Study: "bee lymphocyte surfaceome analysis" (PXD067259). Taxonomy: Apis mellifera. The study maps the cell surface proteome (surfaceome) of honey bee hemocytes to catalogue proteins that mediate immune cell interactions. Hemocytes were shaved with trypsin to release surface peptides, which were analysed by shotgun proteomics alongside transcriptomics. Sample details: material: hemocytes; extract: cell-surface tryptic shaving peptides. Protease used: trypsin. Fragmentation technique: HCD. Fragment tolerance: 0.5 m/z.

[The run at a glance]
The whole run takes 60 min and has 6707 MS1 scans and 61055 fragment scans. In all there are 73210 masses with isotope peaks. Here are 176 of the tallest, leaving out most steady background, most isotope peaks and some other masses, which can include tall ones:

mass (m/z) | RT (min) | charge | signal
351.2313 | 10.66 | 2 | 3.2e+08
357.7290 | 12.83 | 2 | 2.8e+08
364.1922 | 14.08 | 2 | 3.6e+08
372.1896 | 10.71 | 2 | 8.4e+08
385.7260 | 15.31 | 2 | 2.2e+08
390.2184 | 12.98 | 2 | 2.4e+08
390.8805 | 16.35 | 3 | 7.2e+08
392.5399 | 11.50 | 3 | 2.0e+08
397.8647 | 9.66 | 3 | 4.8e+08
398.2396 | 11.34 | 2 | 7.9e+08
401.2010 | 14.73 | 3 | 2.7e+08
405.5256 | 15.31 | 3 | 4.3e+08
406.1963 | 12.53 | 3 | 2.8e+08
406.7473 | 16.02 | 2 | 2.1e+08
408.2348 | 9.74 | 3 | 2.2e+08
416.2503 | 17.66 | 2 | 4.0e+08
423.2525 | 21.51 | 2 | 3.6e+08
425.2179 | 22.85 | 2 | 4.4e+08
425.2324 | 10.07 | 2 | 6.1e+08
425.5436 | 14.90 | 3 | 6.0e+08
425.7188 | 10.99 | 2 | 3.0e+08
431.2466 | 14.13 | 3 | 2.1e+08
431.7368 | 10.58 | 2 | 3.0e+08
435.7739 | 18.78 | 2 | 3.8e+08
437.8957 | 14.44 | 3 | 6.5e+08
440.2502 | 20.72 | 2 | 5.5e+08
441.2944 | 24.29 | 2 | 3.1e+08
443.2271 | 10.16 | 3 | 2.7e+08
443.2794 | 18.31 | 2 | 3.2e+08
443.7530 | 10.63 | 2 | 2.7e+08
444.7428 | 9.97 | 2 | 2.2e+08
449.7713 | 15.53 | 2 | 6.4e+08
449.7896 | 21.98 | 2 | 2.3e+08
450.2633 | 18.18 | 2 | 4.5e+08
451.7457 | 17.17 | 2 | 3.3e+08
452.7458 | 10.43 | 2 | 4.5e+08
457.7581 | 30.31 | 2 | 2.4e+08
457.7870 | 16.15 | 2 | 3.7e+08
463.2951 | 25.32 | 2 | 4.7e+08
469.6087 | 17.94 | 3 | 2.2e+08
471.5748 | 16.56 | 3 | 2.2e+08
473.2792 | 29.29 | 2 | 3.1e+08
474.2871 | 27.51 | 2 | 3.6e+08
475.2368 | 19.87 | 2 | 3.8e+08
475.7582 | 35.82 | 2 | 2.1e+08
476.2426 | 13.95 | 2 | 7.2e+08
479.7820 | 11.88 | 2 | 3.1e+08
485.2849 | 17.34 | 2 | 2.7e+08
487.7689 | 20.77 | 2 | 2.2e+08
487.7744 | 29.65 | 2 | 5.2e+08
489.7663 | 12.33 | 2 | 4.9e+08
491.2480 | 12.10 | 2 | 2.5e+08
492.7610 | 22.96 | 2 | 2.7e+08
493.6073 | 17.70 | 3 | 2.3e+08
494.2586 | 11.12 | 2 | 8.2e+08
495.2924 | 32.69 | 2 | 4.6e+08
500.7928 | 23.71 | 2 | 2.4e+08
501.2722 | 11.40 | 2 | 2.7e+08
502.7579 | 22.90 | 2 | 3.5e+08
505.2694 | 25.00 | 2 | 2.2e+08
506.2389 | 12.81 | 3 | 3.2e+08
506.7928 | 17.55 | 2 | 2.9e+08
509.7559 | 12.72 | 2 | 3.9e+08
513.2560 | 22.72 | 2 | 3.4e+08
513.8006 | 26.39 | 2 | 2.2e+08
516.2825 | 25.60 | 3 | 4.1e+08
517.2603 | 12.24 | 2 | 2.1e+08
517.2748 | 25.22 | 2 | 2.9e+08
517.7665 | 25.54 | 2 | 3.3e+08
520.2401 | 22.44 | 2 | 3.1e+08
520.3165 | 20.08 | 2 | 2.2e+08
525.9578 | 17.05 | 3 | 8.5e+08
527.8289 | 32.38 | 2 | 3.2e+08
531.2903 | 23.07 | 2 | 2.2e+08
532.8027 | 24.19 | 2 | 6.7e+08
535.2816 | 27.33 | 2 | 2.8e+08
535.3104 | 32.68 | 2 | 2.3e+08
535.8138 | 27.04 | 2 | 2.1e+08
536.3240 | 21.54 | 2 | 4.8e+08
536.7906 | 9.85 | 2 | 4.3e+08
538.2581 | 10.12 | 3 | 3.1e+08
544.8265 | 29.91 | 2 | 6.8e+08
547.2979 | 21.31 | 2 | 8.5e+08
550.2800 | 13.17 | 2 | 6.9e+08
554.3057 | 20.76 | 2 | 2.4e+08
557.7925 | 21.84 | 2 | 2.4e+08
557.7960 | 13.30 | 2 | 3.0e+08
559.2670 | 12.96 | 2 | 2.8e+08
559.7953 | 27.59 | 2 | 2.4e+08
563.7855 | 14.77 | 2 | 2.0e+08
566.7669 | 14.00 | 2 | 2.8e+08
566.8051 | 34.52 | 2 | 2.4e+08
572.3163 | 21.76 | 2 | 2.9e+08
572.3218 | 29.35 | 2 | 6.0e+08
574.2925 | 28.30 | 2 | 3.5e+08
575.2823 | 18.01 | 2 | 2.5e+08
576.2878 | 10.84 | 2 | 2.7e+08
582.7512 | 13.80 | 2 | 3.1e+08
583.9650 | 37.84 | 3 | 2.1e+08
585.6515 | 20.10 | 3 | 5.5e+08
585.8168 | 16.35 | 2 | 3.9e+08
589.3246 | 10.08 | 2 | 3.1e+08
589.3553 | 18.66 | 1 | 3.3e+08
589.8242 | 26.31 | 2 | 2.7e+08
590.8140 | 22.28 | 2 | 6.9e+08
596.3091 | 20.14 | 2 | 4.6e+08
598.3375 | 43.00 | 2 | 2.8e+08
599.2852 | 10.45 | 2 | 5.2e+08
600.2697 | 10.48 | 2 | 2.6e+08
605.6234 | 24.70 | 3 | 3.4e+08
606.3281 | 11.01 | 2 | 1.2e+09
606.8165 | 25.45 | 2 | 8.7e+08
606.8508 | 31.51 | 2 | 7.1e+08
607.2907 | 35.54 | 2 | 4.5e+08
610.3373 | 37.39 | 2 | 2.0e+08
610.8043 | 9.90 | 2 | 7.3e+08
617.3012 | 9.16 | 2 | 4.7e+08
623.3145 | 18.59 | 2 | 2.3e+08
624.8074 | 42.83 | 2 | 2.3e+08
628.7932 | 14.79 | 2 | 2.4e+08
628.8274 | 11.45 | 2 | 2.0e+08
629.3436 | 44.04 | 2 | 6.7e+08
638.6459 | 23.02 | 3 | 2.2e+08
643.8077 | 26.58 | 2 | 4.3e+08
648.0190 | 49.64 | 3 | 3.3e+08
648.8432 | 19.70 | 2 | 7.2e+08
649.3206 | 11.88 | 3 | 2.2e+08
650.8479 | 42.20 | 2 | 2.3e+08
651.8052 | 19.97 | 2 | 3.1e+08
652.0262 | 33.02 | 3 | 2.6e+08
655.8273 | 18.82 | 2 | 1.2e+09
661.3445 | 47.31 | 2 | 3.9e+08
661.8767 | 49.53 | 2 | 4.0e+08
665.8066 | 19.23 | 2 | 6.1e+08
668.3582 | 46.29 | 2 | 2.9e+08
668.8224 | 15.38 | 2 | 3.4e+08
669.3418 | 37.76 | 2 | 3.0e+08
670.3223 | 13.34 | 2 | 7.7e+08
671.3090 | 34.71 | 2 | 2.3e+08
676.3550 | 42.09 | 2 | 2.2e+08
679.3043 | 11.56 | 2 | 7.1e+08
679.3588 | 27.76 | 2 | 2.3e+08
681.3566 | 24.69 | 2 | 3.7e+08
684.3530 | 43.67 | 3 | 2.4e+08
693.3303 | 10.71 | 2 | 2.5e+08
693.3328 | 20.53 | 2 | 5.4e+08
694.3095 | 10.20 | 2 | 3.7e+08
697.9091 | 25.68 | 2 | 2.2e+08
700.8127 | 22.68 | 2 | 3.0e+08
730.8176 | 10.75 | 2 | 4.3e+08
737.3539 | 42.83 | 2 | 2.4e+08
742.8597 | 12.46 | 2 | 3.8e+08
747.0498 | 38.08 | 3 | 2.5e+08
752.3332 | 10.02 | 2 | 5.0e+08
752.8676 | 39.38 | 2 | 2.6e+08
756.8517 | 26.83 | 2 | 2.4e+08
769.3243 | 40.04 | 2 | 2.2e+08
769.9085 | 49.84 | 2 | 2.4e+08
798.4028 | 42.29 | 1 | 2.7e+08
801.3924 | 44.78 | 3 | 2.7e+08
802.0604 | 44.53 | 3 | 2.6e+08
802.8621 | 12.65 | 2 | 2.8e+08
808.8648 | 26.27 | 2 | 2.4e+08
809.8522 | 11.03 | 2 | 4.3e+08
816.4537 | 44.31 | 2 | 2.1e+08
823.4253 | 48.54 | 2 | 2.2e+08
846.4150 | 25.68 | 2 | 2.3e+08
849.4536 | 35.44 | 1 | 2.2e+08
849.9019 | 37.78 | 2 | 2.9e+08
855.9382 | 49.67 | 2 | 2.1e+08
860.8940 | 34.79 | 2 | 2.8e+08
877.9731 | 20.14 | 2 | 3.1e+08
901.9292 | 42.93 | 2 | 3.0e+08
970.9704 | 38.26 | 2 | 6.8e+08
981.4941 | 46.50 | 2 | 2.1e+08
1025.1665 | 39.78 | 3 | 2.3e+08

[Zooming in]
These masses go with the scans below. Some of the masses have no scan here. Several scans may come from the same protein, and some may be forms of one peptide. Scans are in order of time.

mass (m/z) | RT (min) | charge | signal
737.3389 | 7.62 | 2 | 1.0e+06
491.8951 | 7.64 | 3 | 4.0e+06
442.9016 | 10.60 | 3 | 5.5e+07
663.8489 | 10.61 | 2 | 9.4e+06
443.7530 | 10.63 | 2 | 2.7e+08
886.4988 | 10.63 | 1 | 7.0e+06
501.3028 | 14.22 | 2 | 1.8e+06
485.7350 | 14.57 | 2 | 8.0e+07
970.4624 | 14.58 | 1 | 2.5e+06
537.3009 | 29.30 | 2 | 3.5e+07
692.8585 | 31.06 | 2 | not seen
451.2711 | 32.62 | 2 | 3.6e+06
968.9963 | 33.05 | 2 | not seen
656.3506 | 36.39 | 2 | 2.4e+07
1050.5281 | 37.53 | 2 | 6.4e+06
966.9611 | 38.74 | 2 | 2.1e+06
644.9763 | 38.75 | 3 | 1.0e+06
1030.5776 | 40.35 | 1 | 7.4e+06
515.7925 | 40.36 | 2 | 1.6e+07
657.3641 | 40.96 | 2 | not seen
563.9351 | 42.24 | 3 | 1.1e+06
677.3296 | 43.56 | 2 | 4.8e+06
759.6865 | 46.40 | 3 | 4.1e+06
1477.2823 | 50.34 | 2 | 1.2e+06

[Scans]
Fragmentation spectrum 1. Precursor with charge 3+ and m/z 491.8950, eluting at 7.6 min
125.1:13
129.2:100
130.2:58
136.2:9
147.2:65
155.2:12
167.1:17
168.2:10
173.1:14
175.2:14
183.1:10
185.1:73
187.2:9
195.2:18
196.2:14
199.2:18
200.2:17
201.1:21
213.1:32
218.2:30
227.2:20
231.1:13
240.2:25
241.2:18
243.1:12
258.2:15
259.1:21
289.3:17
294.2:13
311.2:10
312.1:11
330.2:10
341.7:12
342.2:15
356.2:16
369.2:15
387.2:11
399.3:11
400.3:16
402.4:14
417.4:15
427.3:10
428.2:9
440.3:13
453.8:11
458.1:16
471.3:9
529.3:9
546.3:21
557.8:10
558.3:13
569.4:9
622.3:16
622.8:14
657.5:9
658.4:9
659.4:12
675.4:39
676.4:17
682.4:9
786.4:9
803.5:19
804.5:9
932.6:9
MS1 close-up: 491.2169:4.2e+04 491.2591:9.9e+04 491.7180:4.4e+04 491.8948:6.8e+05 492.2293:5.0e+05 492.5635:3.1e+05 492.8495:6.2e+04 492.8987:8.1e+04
Peptide matches:
1) DPEEAEKEEQAAK (0.99)
Protein: Small ribosomal subunit protein uS2 (410486, A0A7M7IVZ1)
Identified fragments: {"147.2": "y1", "218.2": "y2", "289.3": "y3", "417.4": "y4", "546.3": "y5", "675.4": "y6", "803.5": "y7", "402.4": "y7++", "932.6": "y8", "213.1": "b2", "342.2": "b3", "471.3": "b4", "129.2": "y1-H2O", "201.1": "y2-NH3", "399.3": "y4-H2O", "195.2": "b2-H2O", "185.1": "a2", "400.3": "b7++ or y4-NH3", "529.3": "b9++ or y5-NH3", "676.4": "y6 13C", "804.5": "y7 13C"}

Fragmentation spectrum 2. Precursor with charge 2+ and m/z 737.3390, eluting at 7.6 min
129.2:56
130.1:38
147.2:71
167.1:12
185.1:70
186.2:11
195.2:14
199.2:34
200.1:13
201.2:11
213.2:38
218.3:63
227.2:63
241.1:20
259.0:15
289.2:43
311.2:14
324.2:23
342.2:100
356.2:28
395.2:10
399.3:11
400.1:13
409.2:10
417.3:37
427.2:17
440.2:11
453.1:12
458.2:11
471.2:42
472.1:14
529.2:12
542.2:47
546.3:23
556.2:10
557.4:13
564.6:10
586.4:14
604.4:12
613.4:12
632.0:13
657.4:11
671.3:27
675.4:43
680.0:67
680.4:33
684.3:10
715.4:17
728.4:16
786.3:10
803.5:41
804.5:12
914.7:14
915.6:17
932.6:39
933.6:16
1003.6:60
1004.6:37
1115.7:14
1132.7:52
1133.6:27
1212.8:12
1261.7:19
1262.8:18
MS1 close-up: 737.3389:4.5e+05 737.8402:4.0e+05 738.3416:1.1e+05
The same neutral mass as scan 1, at another charge and at about the same time. Shared peaks include that scan's y1, y2, y3, y4, y5, y6, y7 and y8.
Peptide matches:
1) DPEEAEKEEQAAK (0.99)
Protein: Small ribosomal subunit protein uS2 (410486, A0A7M7IVZ1)
Identified fragments: {"147.2": "y1", "218.3": "y2", "289.2": "y3", "417.3": "y4", "546.3": "y5", "675.4": "y6", "803.5": "y7", "932.6": "y8", "1003.6": "y9", "1132.7": "y10", "1261.7": "y11", "680.0": "y12++", "213.2": "b2", "342.2": "b3", "471.2": "b4", "542.2": "b5", "671.3": "b6", "129.2": "y1-H2O", "399.3": "y4-H2O", "657.4": "y6-H2O", "195.2": "b2-H2O", "324.2": "b3-H2O", "453.1": "b4-H2O", "185.1": "a2", "529.2": "b9++ or y5-NH3", "728.4": "p-H2O++", "472.1": "b4 13C", "804.5": "y7 13C", "933.6": "y8 13C", "1004.6": "y9 13C", "1133.6": "y10 13C", "1262.8": "y11 13C"}

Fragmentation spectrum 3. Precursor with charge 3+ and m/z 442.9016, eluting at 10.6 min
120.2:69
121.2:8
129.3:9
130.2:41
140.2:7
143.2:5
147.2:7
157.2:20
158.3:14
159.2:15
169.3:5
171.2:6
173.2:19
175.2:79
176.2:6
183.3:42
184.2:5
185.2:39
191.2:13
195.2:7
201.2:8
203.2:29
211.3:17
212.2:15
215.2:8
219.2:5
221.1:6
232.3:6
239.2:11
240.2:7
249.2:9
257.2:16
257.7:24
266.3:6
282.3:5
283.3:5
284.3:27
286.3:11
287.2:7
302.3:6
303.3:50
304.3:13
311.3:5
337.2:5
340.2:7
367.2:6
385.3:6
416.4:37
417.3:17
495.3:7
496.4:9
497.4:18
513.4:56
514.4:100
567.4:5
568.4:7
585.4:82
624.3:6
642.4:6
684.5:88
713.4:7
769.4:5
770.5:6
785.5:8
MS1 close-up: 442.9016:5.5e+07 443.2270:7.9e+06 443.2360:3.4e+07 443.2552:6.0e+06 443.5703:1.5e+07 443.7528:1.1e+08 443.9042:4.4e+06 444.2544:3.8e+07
Peptide matches:
1) FAQHTGATPIAGR (0.99)
Protein: Small ribosomal subunit protein uS2 (410486, A0A7M7IVZ1)
Identified fragments: {"175.2": "y1", "232.3": "y2", "303.3": "y3", "416.4": "y4", "513.4": "y5", "257.2": "y5++", "219.2": "b2", "585.4": "b5", "642.4": "b6", "713.4": "b7", "157.2": "y1-H2O", "215.2": "y2-NH3", "286.3": "y3-NH3", "496.4": "y5-NH3", "201.2": "b2-H2O", "191.2": "a2", "120.2": "immonium F"}

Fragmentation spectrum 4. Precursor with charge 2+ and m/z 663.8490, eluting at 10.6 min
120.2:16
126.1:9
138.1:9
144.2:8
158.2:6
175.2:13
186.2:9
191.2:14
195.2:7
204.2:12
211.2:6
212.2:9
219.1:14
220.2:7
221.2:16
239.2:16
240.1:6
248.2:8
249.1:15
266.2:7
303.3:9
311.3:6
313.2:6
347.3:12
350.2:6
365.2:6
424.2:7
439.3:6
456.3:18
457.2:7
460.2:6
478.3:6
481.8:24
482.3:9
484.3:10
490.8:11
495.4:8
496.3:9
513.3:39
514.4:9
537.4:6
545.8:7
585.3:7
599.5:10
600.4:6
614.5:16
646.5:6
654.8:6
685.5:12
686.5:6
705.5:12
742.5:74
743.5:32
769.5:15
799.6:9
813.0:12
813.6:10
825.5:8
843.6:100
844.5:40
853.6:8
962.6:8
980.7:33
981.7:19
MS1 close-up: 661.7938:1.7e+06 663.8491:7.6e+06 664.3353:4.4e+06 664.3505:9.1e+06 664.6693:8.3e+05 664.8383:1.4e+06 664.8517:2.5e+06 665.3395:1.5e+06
The same neutral mass as scan 3, in a different charge state and at about the same time. Shared peaks include that scan's b2, b5, y1, y3 and y5.
Peptide matches:
1) FAQHTGATPIAGR (0.99)
Protein: Small ribosomal subunit protein uS2 (410486, A0A7M7IVZ1)
Identified fragments: {"175.2": "y1", "303.3": "y3", "513.3": "y5", "614.5": "y6", "685.5": "y7", "742.5": "y8", "843.6": "y9", "980.7": "y10", "490.8": "y10++", "219.1": "b2", "347.3": "b3", "484.3": "b4", "585.3": "b5", "158.2": "y1-NH3", "495.4": "y5-H2O", "496.3": "y5-NH3", "825.5": "y9-H2O", "962.6": "y10-H2O", "545.8": "y11-H2O++", "191.2": "a2", "456.3": "a4", "654.8": "p-H2O++", "514.4": "y5 13C", "686.5": "y7 13C", "743.5": "y8 13C", "844.5": "y9 13C", "981.7": "y10 13C"}

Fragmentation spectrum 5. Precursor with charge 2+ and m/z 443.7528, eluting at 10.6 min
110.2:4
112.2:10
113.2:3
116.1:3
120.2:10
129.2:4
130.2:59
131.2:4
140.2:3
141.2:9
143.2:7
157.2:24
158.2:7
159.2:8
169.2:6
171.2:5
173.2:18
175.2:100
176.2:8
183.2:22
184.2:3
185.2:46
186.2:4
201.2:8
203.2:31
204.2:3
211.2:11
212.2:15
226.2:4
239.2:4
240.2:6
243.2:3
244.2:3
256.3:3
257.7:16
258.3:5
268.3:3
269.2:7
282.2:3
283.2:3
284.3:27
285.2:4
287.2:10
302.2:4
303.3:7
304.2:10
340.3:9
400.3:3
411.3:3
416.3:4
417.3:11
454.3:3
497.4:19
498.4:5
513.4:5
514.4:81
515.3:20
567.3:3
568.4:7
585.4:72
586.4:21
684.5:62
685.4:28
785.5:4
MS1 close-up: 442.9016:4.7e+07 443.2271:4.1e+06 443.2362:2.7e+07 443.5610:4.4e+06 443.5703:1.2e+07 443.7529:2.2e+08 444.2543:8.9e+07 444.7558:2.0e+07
Peptide matches:
1) TTVAPIER (0.99)
Protein: ADP/ATP translocase (Ant, Q6VQ13)
Identified fragments: {"304.2": "y2", "417.3": "y3", "514.4": "y4", "257.7": "y4++", "585.4": "y5", "684.5": "y6", "785.5": "y7", "203.2": "b2", "302.2": "b3", "157.2": "y1-H2O", "287.2": "y2-NH3", "400.3": "y3-NH3", "497.4": "y4-NH3", "567.3": "y5-H2O", "568.4": "y5-NH3", "185.2": "b2-H2O", "284.3": "b3-H2O", "175.2": "y1 or a2", "498.4": "y4-NH3 13C", "515.3": "y4 13C", "586.4": "y5 13C", "685.4": "y6 13C"}

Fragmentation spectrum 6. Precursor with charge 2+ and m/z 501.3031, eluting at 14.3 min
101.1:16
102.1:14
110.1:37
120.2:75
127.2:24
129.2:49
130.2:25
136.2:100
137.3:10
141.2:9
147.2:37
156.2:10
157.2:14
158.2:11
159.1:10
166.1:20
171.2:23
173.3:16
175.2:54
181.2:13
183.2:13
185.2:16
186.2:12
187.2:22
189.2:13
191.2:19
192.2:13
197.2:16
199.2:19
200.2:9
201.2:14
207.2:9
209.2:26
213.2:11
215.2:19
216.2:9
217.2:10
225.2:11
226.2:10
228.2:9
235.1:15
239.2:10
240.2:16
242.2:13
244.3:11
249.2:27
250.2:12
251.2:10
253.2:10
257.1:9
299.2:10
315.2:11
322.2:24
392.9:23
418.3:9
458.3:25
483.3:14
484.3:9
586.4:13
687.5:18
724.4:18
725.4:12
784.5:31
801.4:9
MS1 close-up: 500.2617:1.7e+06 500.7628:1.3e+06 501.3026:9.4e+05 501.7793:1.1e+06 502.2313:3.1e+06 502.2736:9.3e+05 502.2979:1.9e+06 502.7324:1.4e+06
Peptide matches:
1) SIEGLKGVAK (0.35)
Protein: Nucleolar GTP-binding protein 2 (LOC725378, A0A7M7G965), if the peptide is right
Identified fragments: {"147.2": "y1", "801.4": "y8", "201.2": "b2", "784.5": "b8", "129.2": "y1-H2O", "299.2": "y3-H2O", "183.2": "b2-H2O", "173.3": "a2"}

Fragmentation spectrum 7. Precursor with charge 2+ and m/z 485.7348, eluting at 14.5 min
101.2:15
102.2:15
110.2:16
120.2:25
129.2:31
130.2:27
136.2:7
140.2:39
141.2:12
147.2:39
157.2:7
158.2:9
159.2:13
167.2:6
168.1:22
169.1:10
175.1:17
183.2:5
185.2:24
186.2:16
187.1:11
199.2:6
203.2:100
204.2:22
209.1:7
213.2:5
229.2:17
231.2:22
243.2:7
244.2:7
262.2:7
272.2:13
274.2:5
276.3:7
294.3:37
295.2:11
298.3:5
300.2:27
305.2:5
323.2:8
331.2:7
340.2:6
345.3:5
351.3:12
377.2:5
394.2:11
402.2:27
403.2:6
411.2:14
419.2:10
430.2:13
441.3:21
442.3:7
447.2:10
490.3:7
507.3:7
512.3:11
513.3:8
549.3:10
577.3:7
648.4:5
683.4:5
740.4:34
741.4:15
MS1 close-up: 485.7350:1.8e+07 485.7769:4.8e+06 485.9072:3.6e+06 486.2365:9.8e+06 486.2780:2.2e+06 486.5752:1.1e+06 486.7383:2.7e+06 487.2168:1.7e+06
Peptide matches:
1) TEGGNAFFK (0.99)
Protein: ADP/ATP translocase (Ant, Q6VQ13)
Identified fragments: {"147.2": "y1", "294.3": "y2", "441.3": "y3", "683.4": "y6", "740.4": "y7", "231.2": "b2", "345.3": "b4", "129.2": "y1-H2O", "276.3": "y2-H2O", "213.2": "b2-H2O", "203.2": "a2", "512.3": "y4 or b6-H2O", "120.2": "immonium F", "741.4": "y7 13C"}

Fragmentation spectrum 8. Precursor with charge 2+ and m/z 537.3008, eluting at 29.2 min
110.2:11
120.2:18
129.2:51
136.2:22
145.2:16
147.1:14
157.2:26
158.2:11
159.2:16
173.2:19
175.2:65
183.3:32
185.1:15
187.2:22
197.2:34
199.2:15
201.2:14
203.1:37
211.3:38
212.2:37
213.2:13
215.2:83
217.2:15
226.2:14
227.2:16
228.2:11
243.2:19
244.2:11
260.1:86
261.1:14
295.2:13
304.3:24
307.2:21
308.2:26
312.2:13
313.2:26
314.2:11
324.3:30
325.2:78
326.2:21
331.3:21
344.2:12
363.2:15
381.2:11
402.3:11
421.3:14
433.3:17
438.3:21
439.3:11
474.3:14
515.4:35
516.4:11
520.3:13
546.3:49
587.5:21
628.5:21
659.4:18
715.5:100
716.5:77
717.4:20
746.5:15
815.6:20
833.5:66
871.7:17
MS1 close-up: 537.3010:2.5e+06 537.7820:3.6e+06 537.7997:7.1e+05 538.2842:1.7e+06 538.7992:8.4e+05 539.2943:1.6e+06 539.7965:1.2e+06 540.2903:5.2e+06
Peptide matches:
1) SDGVSIINLR (0.95)
Protein: Small ribosomal subunit protein uS2 (410486, A0A7M7IVZ1)
Identified fragments: {"402.3": "y3", "515.4": "y4", "628.5": "y5", "715.5": "y6", "871.7": "y8", "203.1": "b2", "260.1": "b3", "157.2": "y1-H2O", "185.1": "b2-H2O", "331.3": "a4", "175.2": "y1 or a2", "516.4": "y4 13C"}

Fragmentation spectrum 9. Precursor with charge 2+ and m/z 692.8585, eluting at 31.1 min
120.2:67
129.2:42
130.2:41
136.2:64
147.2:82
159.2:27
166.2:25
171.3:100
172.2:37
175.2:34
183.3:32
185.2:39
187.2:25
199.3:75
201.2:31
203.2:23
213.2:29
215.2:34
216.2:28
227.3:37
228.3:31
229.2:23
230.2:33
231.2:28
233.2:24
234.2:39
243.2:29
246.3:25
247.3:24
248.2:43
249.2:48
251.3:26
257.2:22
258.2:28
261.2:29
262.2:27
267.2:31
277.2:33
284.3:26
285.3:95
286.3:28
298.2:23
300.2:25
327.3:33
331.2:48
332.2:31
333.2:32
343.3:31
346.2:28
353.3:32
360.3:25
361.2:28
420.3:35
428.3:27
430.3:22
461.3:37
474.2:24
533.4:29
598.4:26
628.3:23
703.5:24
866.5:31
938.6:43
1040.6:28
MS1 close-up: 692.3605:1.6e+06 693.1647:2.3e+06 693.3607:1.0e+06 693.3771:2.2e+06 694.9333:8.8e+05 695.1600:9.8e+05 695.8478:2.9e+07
Peptide matches:
1) IGSNFYEITNVK (0.99)
Protein: Nucleolar GTP-binding protein 2 (LOC725378, A0A7M7G965)
Identified fragments: {"147.2": "y1", "246.3": "y2", "360.3": "y3", "461.3": "y4", "703.5": "y6", "866.5": "y7", "171.3": "b2", "258.2": "b3", "129.2": "y1-H2O", "230.2": "a3", "120.2": "immonium F", "136.2": "immonium Y"}

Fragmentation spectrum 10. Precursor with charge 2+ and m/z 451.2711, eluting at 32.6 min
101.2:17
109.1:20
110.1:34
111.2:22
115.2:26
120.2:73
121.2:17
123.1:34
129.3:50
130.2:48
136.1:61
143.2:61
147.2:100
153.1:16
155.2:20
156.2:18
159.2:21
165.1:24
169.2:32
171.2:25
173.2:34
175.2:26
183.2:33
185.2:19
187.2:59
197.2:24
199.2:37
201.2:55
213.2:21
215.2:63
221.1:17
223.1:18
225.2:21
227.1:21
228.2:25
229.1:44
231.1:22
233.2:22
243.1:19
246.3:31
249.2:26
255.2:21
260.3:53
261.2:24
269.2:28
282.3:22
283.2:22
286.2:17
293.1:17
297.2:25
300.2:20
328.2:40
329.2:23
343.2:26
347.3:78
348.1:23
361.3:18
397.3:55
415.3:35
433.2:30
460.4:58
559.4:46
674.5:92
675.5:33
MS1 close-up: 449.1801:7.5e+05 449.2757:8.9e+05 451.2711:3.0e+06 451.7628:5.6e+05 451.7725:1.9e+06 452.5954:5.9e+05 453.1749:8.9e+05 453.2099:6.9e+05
Peptide matches:
1) GGLDVLSLK (0.99)
Protein: Small ribosomal subunit protein uS2 (410486, A0A7M7IVZ1)
Identified fragments: {"147.2": "y1", "260.3": "y2", "347.3": "y3", "460.4": "y4", "559.4": "y5", "674.5": "y6", "115.2": "b2", "228.2": "b3", "343.2": "b4", "675.5": "y6 13C"}

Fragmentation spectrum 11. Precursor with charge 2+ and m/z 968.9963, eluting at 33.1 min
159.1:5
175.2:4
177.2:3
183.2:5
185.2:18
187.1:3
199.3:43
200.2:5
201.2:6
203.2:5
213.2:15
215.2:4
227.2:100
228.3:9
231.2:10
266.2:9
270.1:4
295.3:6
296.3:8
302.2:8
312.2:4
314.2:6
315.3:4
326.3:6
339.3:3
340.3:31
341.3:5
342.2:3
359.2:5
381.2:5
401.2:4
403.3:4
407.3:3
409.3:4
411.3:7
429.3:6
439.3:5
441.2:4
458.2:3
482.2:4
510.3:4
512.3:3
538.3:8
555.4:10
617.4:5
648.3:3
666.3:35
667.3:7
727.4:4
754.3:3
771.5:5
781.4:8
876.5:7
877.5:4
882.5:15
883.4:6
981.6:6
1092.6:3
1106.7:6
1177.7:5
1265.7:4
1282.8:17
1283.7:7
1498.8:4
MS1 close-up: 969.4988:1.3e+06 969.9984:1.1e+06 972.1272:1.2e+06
Peptide matches:
1) LLIVTDPSTDHQPITEAS (0.90)
Protein: Small ribosomal subunit protein uS2 (410486, A0A7M7IVZ1)
Identified fragments: {"177.2": "y2", "407.3": "y4", "617.4": "y6", "882.5": "y8", "1282.8": "y12", "1498.8": "y14", "227.2": "b2", "340.3": "b3", "439.3": "b4", "159.1": "y2-H2O", "727.4": "y7-H2O", "1265.7": "y12-NH3", "199.3": "a2", "312.2": "a3", "411.3": "a4", "512.3": "a5", "883.4": "y8 13C", "1283.7": "y12 13C"}

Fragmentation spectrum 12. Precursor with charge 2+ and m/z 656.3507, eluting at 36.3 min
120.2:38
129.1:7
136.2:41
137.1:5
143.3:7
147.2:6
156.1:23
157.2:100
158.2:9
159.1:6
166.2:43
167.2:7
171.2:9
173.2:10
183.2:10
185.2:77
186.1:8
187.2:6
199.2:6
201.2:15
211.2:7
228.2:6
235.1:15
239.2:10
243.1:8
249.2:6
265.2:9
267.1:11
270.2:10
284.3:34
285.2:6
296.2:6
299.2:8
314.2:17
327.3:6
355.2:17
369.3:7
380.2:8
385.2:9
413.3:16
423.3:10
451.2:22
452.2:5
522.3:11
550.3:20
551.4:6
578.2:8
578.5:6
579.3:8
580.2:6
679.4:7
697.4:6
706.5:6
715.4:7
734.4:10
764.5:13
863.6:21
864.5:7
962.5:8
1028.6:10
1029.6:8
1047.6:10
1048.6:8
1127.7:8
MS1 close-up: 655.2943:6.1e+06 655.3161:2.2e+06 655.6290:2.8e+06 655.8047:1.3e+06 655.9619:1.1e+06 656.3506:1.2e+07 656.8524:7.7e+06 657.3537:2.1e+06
Peptide matches:
1) AIVAIEHPSEVF (0.99)
Protein: Small ribosomal subunit protein uS2 (410486, A0A7M7IVZ1)
Identified fragments: {"166.2": "y1", "265.2": "y2", "578.5": "y5", "715.4": "y6", "1028.6": "y9", "1127.7": "y10", "185.2": "b2", "284.3": "b3", "355.2": "b4", "734.4": "b7", "1047.6": "b10", "697.4": "y6-H2O", "579.3": "b6-H2O", "157.2": "a2", "327.3": "a4", "706.5": "a7", "120.2": "immonium F", "1029.6": "y9 13C", "1048.6": "b10 13C"}

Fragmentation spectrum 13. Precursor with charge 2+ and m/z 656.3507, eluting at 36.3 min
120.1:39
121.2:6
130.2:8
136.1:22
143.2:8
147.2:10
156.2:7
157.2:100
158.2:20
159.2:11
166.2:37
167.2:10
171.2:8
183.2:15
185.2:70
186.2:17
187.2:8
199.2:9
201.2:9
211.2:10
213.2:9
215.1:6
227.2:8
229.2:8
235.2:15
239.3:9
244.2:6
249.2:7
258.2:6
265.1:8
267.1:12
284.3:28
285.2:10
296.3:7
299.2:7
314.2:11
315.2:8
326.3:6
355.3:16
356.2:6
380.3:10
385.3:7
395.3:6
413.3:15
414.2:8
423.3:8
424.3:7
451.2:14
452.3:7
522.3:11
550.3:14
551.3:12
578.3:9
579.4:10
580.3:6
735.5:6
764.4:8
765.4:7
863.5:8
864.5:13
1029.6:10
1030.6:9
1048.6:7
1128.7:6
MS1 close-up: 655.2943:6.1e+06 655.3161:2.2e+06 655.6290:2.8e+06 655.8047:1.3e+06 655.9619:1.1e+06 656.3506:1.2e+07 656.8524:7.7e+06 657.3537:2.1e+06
The same precursor as scan 12 and at about the same time. Recurring here: that scan's b2, b3, b4, y1, y2 and y5.
Peptide matches:
1) AIVAIEHPSEVF (0.99)
Protein: Small ribosomal subunit protein uS2 (410486, A0A7M7IVZ1)
Identified fragments: {"166.2": "y1", "265.1": "y2", "578.3": "y5", "185.2": "b2", "284.3": "b3", "355.3": "b4", "579.4": "b6-H2O", "1029.6": "b10-H2O", "1128.7": "b11-H2O", "157.2": "a2", "120.1": "immonium F"}

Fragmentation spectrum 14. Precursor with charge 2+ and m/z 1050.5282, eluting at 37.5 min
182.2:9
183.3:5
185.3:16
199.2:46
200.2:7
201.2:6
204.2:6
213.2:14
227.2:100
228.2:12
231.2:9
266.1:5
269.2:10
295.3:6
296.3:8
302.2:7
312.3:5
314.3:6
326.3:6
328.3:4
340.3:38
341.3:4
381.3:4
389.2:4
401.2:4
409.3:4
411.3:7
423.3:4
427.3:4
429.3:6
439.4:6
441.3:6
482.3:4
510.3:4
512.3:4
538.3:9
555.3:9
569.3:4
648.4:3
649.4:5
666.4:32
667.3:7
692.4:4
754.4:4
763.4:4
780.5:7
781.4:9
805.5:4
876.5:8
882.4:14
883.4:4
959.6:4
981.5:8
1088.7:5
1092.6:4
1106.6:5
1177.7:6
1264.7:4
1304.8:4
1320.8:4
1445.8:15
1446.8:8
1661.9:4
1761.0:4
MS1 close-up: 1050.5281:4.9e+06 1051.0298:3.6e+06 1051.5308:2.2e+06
Relative to scan 11, this peptide measures about 163.06 Da heavier. Recurring here: scan 11's b2 and b4. Shifted by that mass: that scan's y6 to 780.5 (y7 here), y12 to 1445.8 (y13 here), y14 to 1661.9 (y15 here).
Peptide matches:
1) LLIVTDPSTDHQPITEASY (0.75)
Protein: Small ribosomal subunit protein uS2 (410486, A0A7M7IVZ1), if the peptide is right
Identified fragments: {"182.2": "y1", "269.2": "y2", "780.5": "y7", "1445.8": "y13", "1661.9": "y15", "227.2": "b2", "439.4": "b4", "1320.8": "b12", "1761.0": "b16", "763.4": "y7-NH3", "199.2": "a2", "312.3": "a3", "411.3": "a4", "340.3": "b3 or y3", "1446.8": "y13 13C"}

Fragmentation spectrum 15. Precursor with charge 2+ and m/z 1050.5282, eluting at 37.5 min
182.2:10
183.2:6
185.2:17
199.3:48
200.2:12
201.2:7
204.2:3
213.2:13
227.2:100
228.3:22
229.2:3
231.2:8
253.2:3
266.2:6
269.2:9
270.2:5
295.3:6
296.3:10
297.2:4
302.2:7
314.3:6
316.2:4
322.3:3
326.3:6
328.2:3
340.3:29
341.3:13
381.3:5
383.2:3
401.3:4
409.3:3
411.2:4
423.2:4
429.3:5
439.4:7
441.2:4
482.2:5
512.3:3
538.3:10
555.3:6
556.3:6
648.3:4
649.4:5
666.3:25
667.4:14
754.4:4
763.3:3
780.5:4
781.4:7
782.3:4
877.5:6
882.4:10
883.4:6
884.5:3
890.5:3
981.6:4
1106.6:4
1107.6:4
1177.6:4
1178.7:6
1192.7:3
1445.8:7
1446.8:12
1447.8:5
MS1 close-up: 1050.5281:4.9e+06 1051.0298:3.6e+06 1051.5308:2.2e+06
Compared with scan 11, this peptide measures about 163.06 Da heavier. Recurring here: scan 11's b2 and b4. Shifted by that mass: scan 11's y6 to 780.5 (y7 here), y12 to 1445.8 (y13 here).
Peptide matches:
1) LLIVTDPSTDHQPITEASY (0.85)
Protein: Small ribosomal subunit protein uS2 (410486, A0A7M7IVZ1)
Identified fragments: {"182.2": "y1", "269.2": "y2", "780.5": "y7", "1445.8": "y13", "227.2": "b2", "439.4": "b4", "1192.7": "b11", "890.5": "y8-H2O", "199.3": "a2", "512.3": "a5", "340.3": "b3 or y3"}

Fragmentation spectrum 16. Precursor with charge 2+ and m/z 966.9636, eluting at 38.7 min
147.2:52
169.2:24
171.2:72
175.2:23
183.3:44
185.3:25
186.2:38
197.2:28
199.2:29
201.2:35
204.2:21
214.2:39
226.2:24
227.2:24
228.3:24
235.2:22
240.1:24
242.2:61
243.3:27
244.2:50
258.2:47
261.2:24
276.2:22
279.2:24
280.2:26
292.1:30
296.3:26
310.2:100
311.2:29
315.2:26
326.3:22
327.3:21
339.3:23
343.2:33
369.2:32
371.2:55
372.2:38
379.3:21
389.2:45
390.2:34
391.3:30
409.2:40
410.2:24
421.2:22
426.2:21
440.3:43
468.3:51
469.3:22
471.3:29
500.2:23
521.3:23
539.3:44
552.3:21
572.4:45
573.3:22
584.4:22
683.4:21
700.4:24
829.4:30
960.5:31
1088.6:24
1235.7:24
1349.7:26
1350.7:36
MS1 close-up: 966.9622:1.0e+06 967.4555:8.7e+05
Peptide matches:
1) LGAENVNFQMEQYVYK (0.99)
Protein: Small ribosomal subunit protein uS2 (410486, A0A7M7IVZ1)
Identified fragments: {"147.2": "y1", "310.2": "y2", "409.2": "y3", "572.4": "y4", "700.4": "y5", "829.4": "y6", "960.5": "y7", "1088.6": "y8", "1235.7": "y9", "1349.7": "y10", "171.2": "b2", "242.2": "b3", "371.2": "b4", "584.4": "b6", "292.1": "y2-H2O", "683.4": "y5-NH3", "468.3": "b5-NH3", "214.2": "a3", "343.2": "a4", "573.3": "y4 13C"}

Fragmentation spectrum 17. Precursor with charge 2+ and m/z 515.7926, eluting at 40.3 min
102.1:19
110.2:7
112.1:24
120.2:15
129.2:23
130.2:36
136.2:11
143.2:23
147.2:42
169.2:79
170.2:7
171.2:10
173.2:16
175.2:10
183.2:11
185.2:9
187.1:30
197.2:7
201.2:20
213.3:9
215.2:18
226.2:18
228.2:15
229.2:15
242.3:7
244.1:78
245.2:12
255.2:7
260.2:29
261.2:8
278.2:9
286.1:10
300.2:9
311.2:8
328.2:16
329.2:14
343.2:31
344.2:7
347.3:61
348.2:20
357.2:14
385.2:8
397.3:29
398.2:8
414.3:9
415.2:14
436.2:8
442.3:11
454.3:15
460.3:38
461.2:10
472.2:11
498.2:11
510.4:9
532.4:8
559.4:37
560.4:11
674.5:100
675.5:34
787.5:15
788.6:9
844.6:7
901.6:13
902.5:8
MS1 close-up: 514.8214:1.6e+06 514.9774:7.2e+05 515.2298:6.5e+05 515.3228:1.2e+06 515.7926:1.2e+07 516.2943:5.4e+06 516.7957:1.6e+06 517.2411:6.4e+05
Against scan 10, this peptide measures about 129.04 Da heavier. Recurring here: that scan's y1, y2, y3, y4, y5 and y6. Shifted by that mass: that scan's b2 to 244.1 (b3 here), b3 to 357.2 (b4 here), b4 to 472.2 (b5 here).
Peptide matches:
1) [+42.0106]-SGGLDVLSLK (0.99)
Protein: Small ribosomal subunit protein uS2 (410486, A0A7M7IVZ1)
Identified fragments: {"147.2": "y1", "260.2": "y2", "347.3": "y3", "460.3": "y4", "559.4": "y5", "674.5": "y6", "787.5": "y7", "844.6": "y8", "901.6": "y9", "130.2": "b1", "187.1": "b2", "244.1": "b3", "357.2": "b4", "472.2": "b5", "129.2": "y1-H2O", "242.3": "y2-H2O", "169.2": "b2-H2O", "226.2": "b3-H2O", "454.3": "b5-H2O", "102.1": "a1", "461.2": "y4 13C", "560.4": "y5 13C", "675.5": "y6 13C", "788.6": "y7 13C", "902.5": "y9 13C"}

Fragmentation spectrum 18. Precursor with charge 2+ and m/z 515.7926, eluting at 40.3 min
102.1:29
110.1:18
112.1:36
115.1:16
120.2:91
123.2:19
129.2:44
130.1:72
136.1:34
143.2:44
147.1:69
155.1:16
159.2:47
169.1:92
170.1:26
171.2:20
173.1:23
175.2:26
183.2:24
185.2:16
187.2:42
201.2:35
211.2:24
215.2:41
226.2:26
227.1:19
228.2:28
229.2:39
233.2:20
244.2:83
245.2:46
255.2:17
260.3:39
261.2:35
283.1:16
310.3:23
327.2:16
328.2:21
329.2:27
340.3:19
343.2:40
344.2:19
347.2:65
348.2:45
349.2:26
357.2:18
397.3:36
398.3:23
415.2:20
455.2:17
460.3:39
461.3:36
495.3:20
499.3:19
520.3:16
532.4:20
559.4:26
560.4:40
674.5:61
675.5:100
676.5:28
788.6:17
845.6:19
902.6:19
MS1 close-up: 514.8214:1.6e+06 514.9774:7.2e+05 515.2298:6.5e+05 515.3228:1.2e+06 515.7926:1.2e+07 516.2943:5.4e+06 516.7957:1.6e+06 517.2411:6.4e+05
Same precursor as scan 17 and at about the same time. The peaks in common include that scan's b3, b4, y1, y2, y3, y4, y5 and y6.
Peptide matches:
1) [+42.0106]-SGGLDVLSLK (0.99)
Protein: Small ribosomal subunit protein uS2 (410486, A0A7M7IVZ1)
Identified fragments: {"147.1": "y1", "260.3": "y2", "347.2": "y3", "460.3": "y4", "559.4": "y5", "674.5": "y6", "130.1": "b1", "187.2": "b2", "244.2": "b3", "357.2": "b4", "129.2": "y1-H2O", "169.1": "b2-H2O", "226.2": "b3-H2O", "102.1": "a1", "159.2": "a2", "329.2": "a4"}

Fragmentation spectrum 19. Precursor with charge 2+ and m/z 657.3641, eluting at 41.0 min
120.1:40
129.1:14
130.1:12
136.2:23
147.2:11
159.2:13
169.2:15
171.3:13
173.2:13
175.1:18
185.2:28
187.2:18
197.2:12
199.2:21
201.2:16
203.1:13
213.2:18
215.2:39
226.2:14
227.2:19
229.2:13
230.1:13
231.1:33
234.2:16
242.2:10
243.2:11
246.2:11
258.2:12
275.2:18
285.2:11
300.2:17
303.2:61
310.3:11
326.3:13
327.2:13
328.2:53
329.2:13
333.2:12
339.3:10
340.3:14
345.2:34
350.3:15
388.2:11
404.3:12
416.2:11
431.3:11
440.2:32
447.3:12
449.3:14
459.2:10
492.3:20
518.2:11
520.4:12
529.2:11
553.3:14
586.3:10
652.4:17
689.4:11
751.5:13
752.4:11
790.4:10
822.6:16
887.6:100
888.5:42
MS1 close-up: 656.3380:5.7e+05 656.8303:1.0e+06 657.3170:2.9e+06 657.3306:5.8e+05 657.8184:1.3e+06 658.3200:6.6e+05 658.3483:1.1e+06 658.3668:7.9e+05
Peptide matches:
1) VDLVPTWVTQR (0.99)
Protein: Nucleolar GTP-binding protein 2 (LOC725378, A0A7M7G965)
Identified fragments: {"175.1": "y1", "303.2": "y2", "404.3": "y3", "689.4": "y5", "345.2": "y5++", "790.4": "y6", "887.6": "y7", "215.2": "b2", "328.2": "b3", "285.2": "y2-H2O", "197.2": "b2-H2O", "310.3": "b3-H2O", "187.2": "a2", "300.2": "a3", "159.2": "immonium W", "888.5": "y7 13C"}

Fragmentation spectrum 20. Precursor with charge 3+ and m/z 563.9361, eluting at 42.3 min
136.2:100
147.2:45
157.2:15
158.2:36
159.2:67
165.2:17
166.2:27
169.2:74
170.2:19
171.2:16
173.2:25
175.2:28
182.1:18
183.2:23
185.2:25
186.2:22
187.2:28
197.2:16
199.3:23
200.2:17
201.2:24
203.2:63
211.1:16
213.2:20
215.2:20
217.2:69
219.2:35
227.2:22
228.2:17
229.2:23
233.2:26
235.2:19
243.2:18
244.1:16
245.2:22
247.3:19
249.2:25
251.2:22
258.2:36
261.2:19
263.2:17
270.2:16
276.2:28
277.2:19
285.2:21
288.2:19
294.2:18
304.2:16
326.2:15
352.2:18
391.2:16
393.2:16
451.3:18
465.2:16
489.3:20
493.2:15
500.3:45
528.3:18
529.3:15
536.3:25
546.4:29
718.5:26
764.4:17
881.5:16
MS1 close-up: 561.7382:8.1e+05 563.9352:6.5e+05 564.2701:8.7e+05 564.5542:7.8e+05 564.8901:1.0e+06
Peptide matches:
1) IMEWDNHIDFLEK (0.99)
Protein: Nucleolar GTP-binding protein 2 (LOC725378, A0A7M7G965)
Identified fragments: {"147.2": "y1", "276.2": "y2", "536.3": "y4", "764.4": "y6", "451.3": "y7++", "245.2": "b2", "227.2": "b2-H2O", "217.2": "a2", "159.2": "immonium W"}

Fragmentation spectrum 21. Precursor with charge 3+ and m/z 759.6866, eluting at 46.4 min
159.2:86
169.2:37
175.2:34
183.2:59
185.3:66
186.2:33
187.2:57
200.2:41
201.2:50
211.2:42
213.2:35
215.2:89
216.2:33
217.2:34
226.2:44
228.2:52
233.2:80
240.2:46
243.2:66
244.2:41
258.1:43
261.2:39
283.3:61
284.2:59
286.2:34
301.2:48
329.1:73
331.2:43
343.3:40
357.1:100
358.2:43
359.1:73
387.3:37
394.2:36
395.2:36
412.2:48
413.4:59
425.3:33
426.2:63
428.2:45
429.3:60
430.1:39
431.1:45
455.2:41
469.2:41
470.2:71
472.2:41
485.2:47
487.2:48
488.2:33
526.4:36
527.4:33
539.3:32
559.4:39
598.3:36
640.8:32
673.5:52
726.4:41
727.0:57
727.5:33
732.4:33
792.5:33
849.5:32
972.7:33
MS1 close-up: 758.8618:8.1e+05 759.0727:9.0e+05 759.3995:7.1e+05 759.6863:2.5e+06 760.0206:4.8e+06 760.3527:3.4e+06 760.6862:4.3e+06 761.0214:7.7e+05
Peptide matches: unassigned

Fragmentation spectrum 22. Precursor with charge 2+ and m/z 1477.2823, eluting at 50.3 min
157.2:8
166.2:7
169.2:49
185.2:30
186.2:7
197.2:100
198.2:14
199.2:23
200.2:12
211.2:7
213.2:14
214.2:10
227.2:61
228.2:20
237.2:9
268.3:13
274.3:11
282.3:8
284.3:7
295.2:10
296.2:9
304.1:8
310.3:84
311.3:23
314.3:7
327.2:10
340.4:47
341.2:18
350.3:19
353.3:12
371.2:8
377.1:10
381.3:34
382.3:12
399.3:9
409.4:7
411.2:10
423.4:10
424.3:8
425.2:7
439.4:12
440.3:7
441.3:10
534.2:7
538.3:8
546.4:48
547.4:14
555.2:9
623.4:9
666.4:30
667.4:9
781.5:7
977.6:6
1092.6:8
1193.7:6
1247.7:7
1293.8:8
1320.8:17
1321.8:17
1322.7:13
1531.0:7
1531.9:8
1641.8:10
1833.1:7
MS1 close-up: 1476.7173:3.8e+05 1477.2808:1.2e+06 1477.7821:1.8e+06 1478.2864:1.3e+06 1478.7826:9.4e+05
Against scan 11, this peptide measures about 1016.57 Da heavier. The peaks in common include scan 11's b2, b3 and b4. Moved by the same mass: that scan's y2 to 1193.7 (y11 here).
Peptide matches:
1) LLIVTDPSTDHQPITEASYVNIPVIAF (0.90)
Protein: Small ribosomal subunit protein uS2 (410486, A0A7M7IVZ1)
Identified fragments: {"166.2": "y1", "237.2": "y2", "350.3": "y3", "546.4": "y5", "1193.7": "y11", "1322.7": "y12", "227.2": "b2", "340.4": "b3", "439.4": "b4", "1320.8": "b12", "1531.0": "b14", "1092.6": "y20-H2O++", "199.2": "a2", "547.4": "y5 13C", "1321.8": "b12 13C", "1531.9": "b14 13C"}

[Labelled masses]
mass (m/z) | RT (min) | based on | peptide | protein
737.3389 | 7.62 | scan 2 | DPEEAEKEEQAAK | Small ribosomal subunit protein uS2 (A0A7M7IVZ1)
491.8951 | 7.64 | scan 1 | DPEEAEKEEQAAK | Small ribosomal subunit protein uS2 (A0A7M7IVZ1)
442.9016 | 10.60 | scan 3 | FAQHTGATPIAGR | Small ribosomal subunit protein uS2 (A0A7M7IVZ1)
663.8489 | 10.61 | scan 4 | FAQHTGATPIAGR | Small ribosomal subunit protein uS2 (A0A7M7IVZ1)
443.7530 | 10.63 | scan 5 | TTVAPIER | Ant
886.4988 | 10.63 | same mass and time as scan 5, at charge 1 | TTVAPIER | Ant
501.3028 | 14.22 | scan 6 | SIEGLKGVAK (only a guess) | Nucleolar GTP-binding protein 2 (A0A7M7G965), if the peptide is right
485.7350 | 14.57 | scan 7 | TEGGNAFFK | Ant
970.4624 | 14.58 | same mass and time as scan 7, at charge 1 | TEGGNAFFK | Ant
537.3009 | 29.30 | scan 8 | SDGVSIINLR | Small ribosomal subunit protein uS2 (A0A7M7IVZ1)
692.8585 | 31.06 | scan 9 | IGSNFYEITNVK | Nucleolar GTP-binding protein 2 (A0A7M7G965)
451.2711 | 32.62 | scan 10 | GGLDVLSLK | Small ribosomal subunit protein uS2 (A0A7M7IVZ1)
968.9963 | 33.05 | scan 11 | LLIVTDPSTDHQPITEAS | Small ribosomal subunit protein uS2 (A0A7M7IVZ1)
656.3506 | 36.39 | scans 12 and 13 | AIVAIEHPSEVF | Small ribosomal subunit protein uS2 (A0A7M7IVZ1)
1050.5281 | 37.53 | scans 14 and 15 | LLIVTDPSTDHQPITEASY | Small ribosomal subunit protein uS2 (A0A7M7IVZ1)
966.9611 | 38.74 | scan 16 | LGAENVNFQMEQYVYK | Small ribosomal subunit protein uS2 (A0A7M7IVZ1)
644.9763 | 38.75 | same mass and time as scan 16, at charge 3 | LGAENVNFQMEQYVYK | Small ribosomal subunit protein uS2 (A0A7M7IVZ1)
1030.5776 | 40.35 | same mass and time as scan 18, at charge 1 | [+42.0106]-SGGLDVLSLK | Small ribosomal subunit protein uS2 (A0A7M7IVZ1)
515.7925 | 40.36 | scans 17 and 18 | [+42.0106]-SGGLDVLSLK | Small ribosomal subunit protein uS2 (A0A7M7IVZ1)
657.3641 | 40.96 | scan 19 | VDLVPTWVTQR | Nucleolar GTP-binding protein 2 (A0A7M7G965)
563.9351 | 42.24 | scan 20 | IMEWDNHIDFLEK | Nucleolar GTP-binding protein 2 (A0A7M7G965)
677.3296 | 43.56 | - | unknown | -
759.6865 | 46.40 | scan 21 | unknown | -
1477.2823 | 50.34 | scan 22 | LLIVTDPSTDHQPITEASYVNIPVIAF | Small ribosomal subunit protein uS2 (A0A7M7IVZ1)

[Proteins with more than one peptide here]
- Scans 1, 2, 3, 4, 8, 10, 11, 12, 13, 15, 16, 17, 18 and 22: 10 peptides of Small ribosomal subunit protein uS2 (410486, A0A7M7IVZ1). These scans cover residues 2-11, 25-40, 43-52, 64-75, 90-102, 121-147 and 206-218 of its 310 residues. Scan 14 may belong here too.
- Scans 5 and 7: 2 peptides of ADP/ATP translocase (Ant, Q6VQ13). These scans cover residues 26-33 and 266-274 of its 300 residues.
- Scans 9, 19 and 20: 3 peptides of Nucleolar GTP-binding protein 2 (LOC725378, A0A7M7G965). These scans cover residues 265-275, 420-432 and 679-690 of its 704 residues. Scan 6 may belong here too.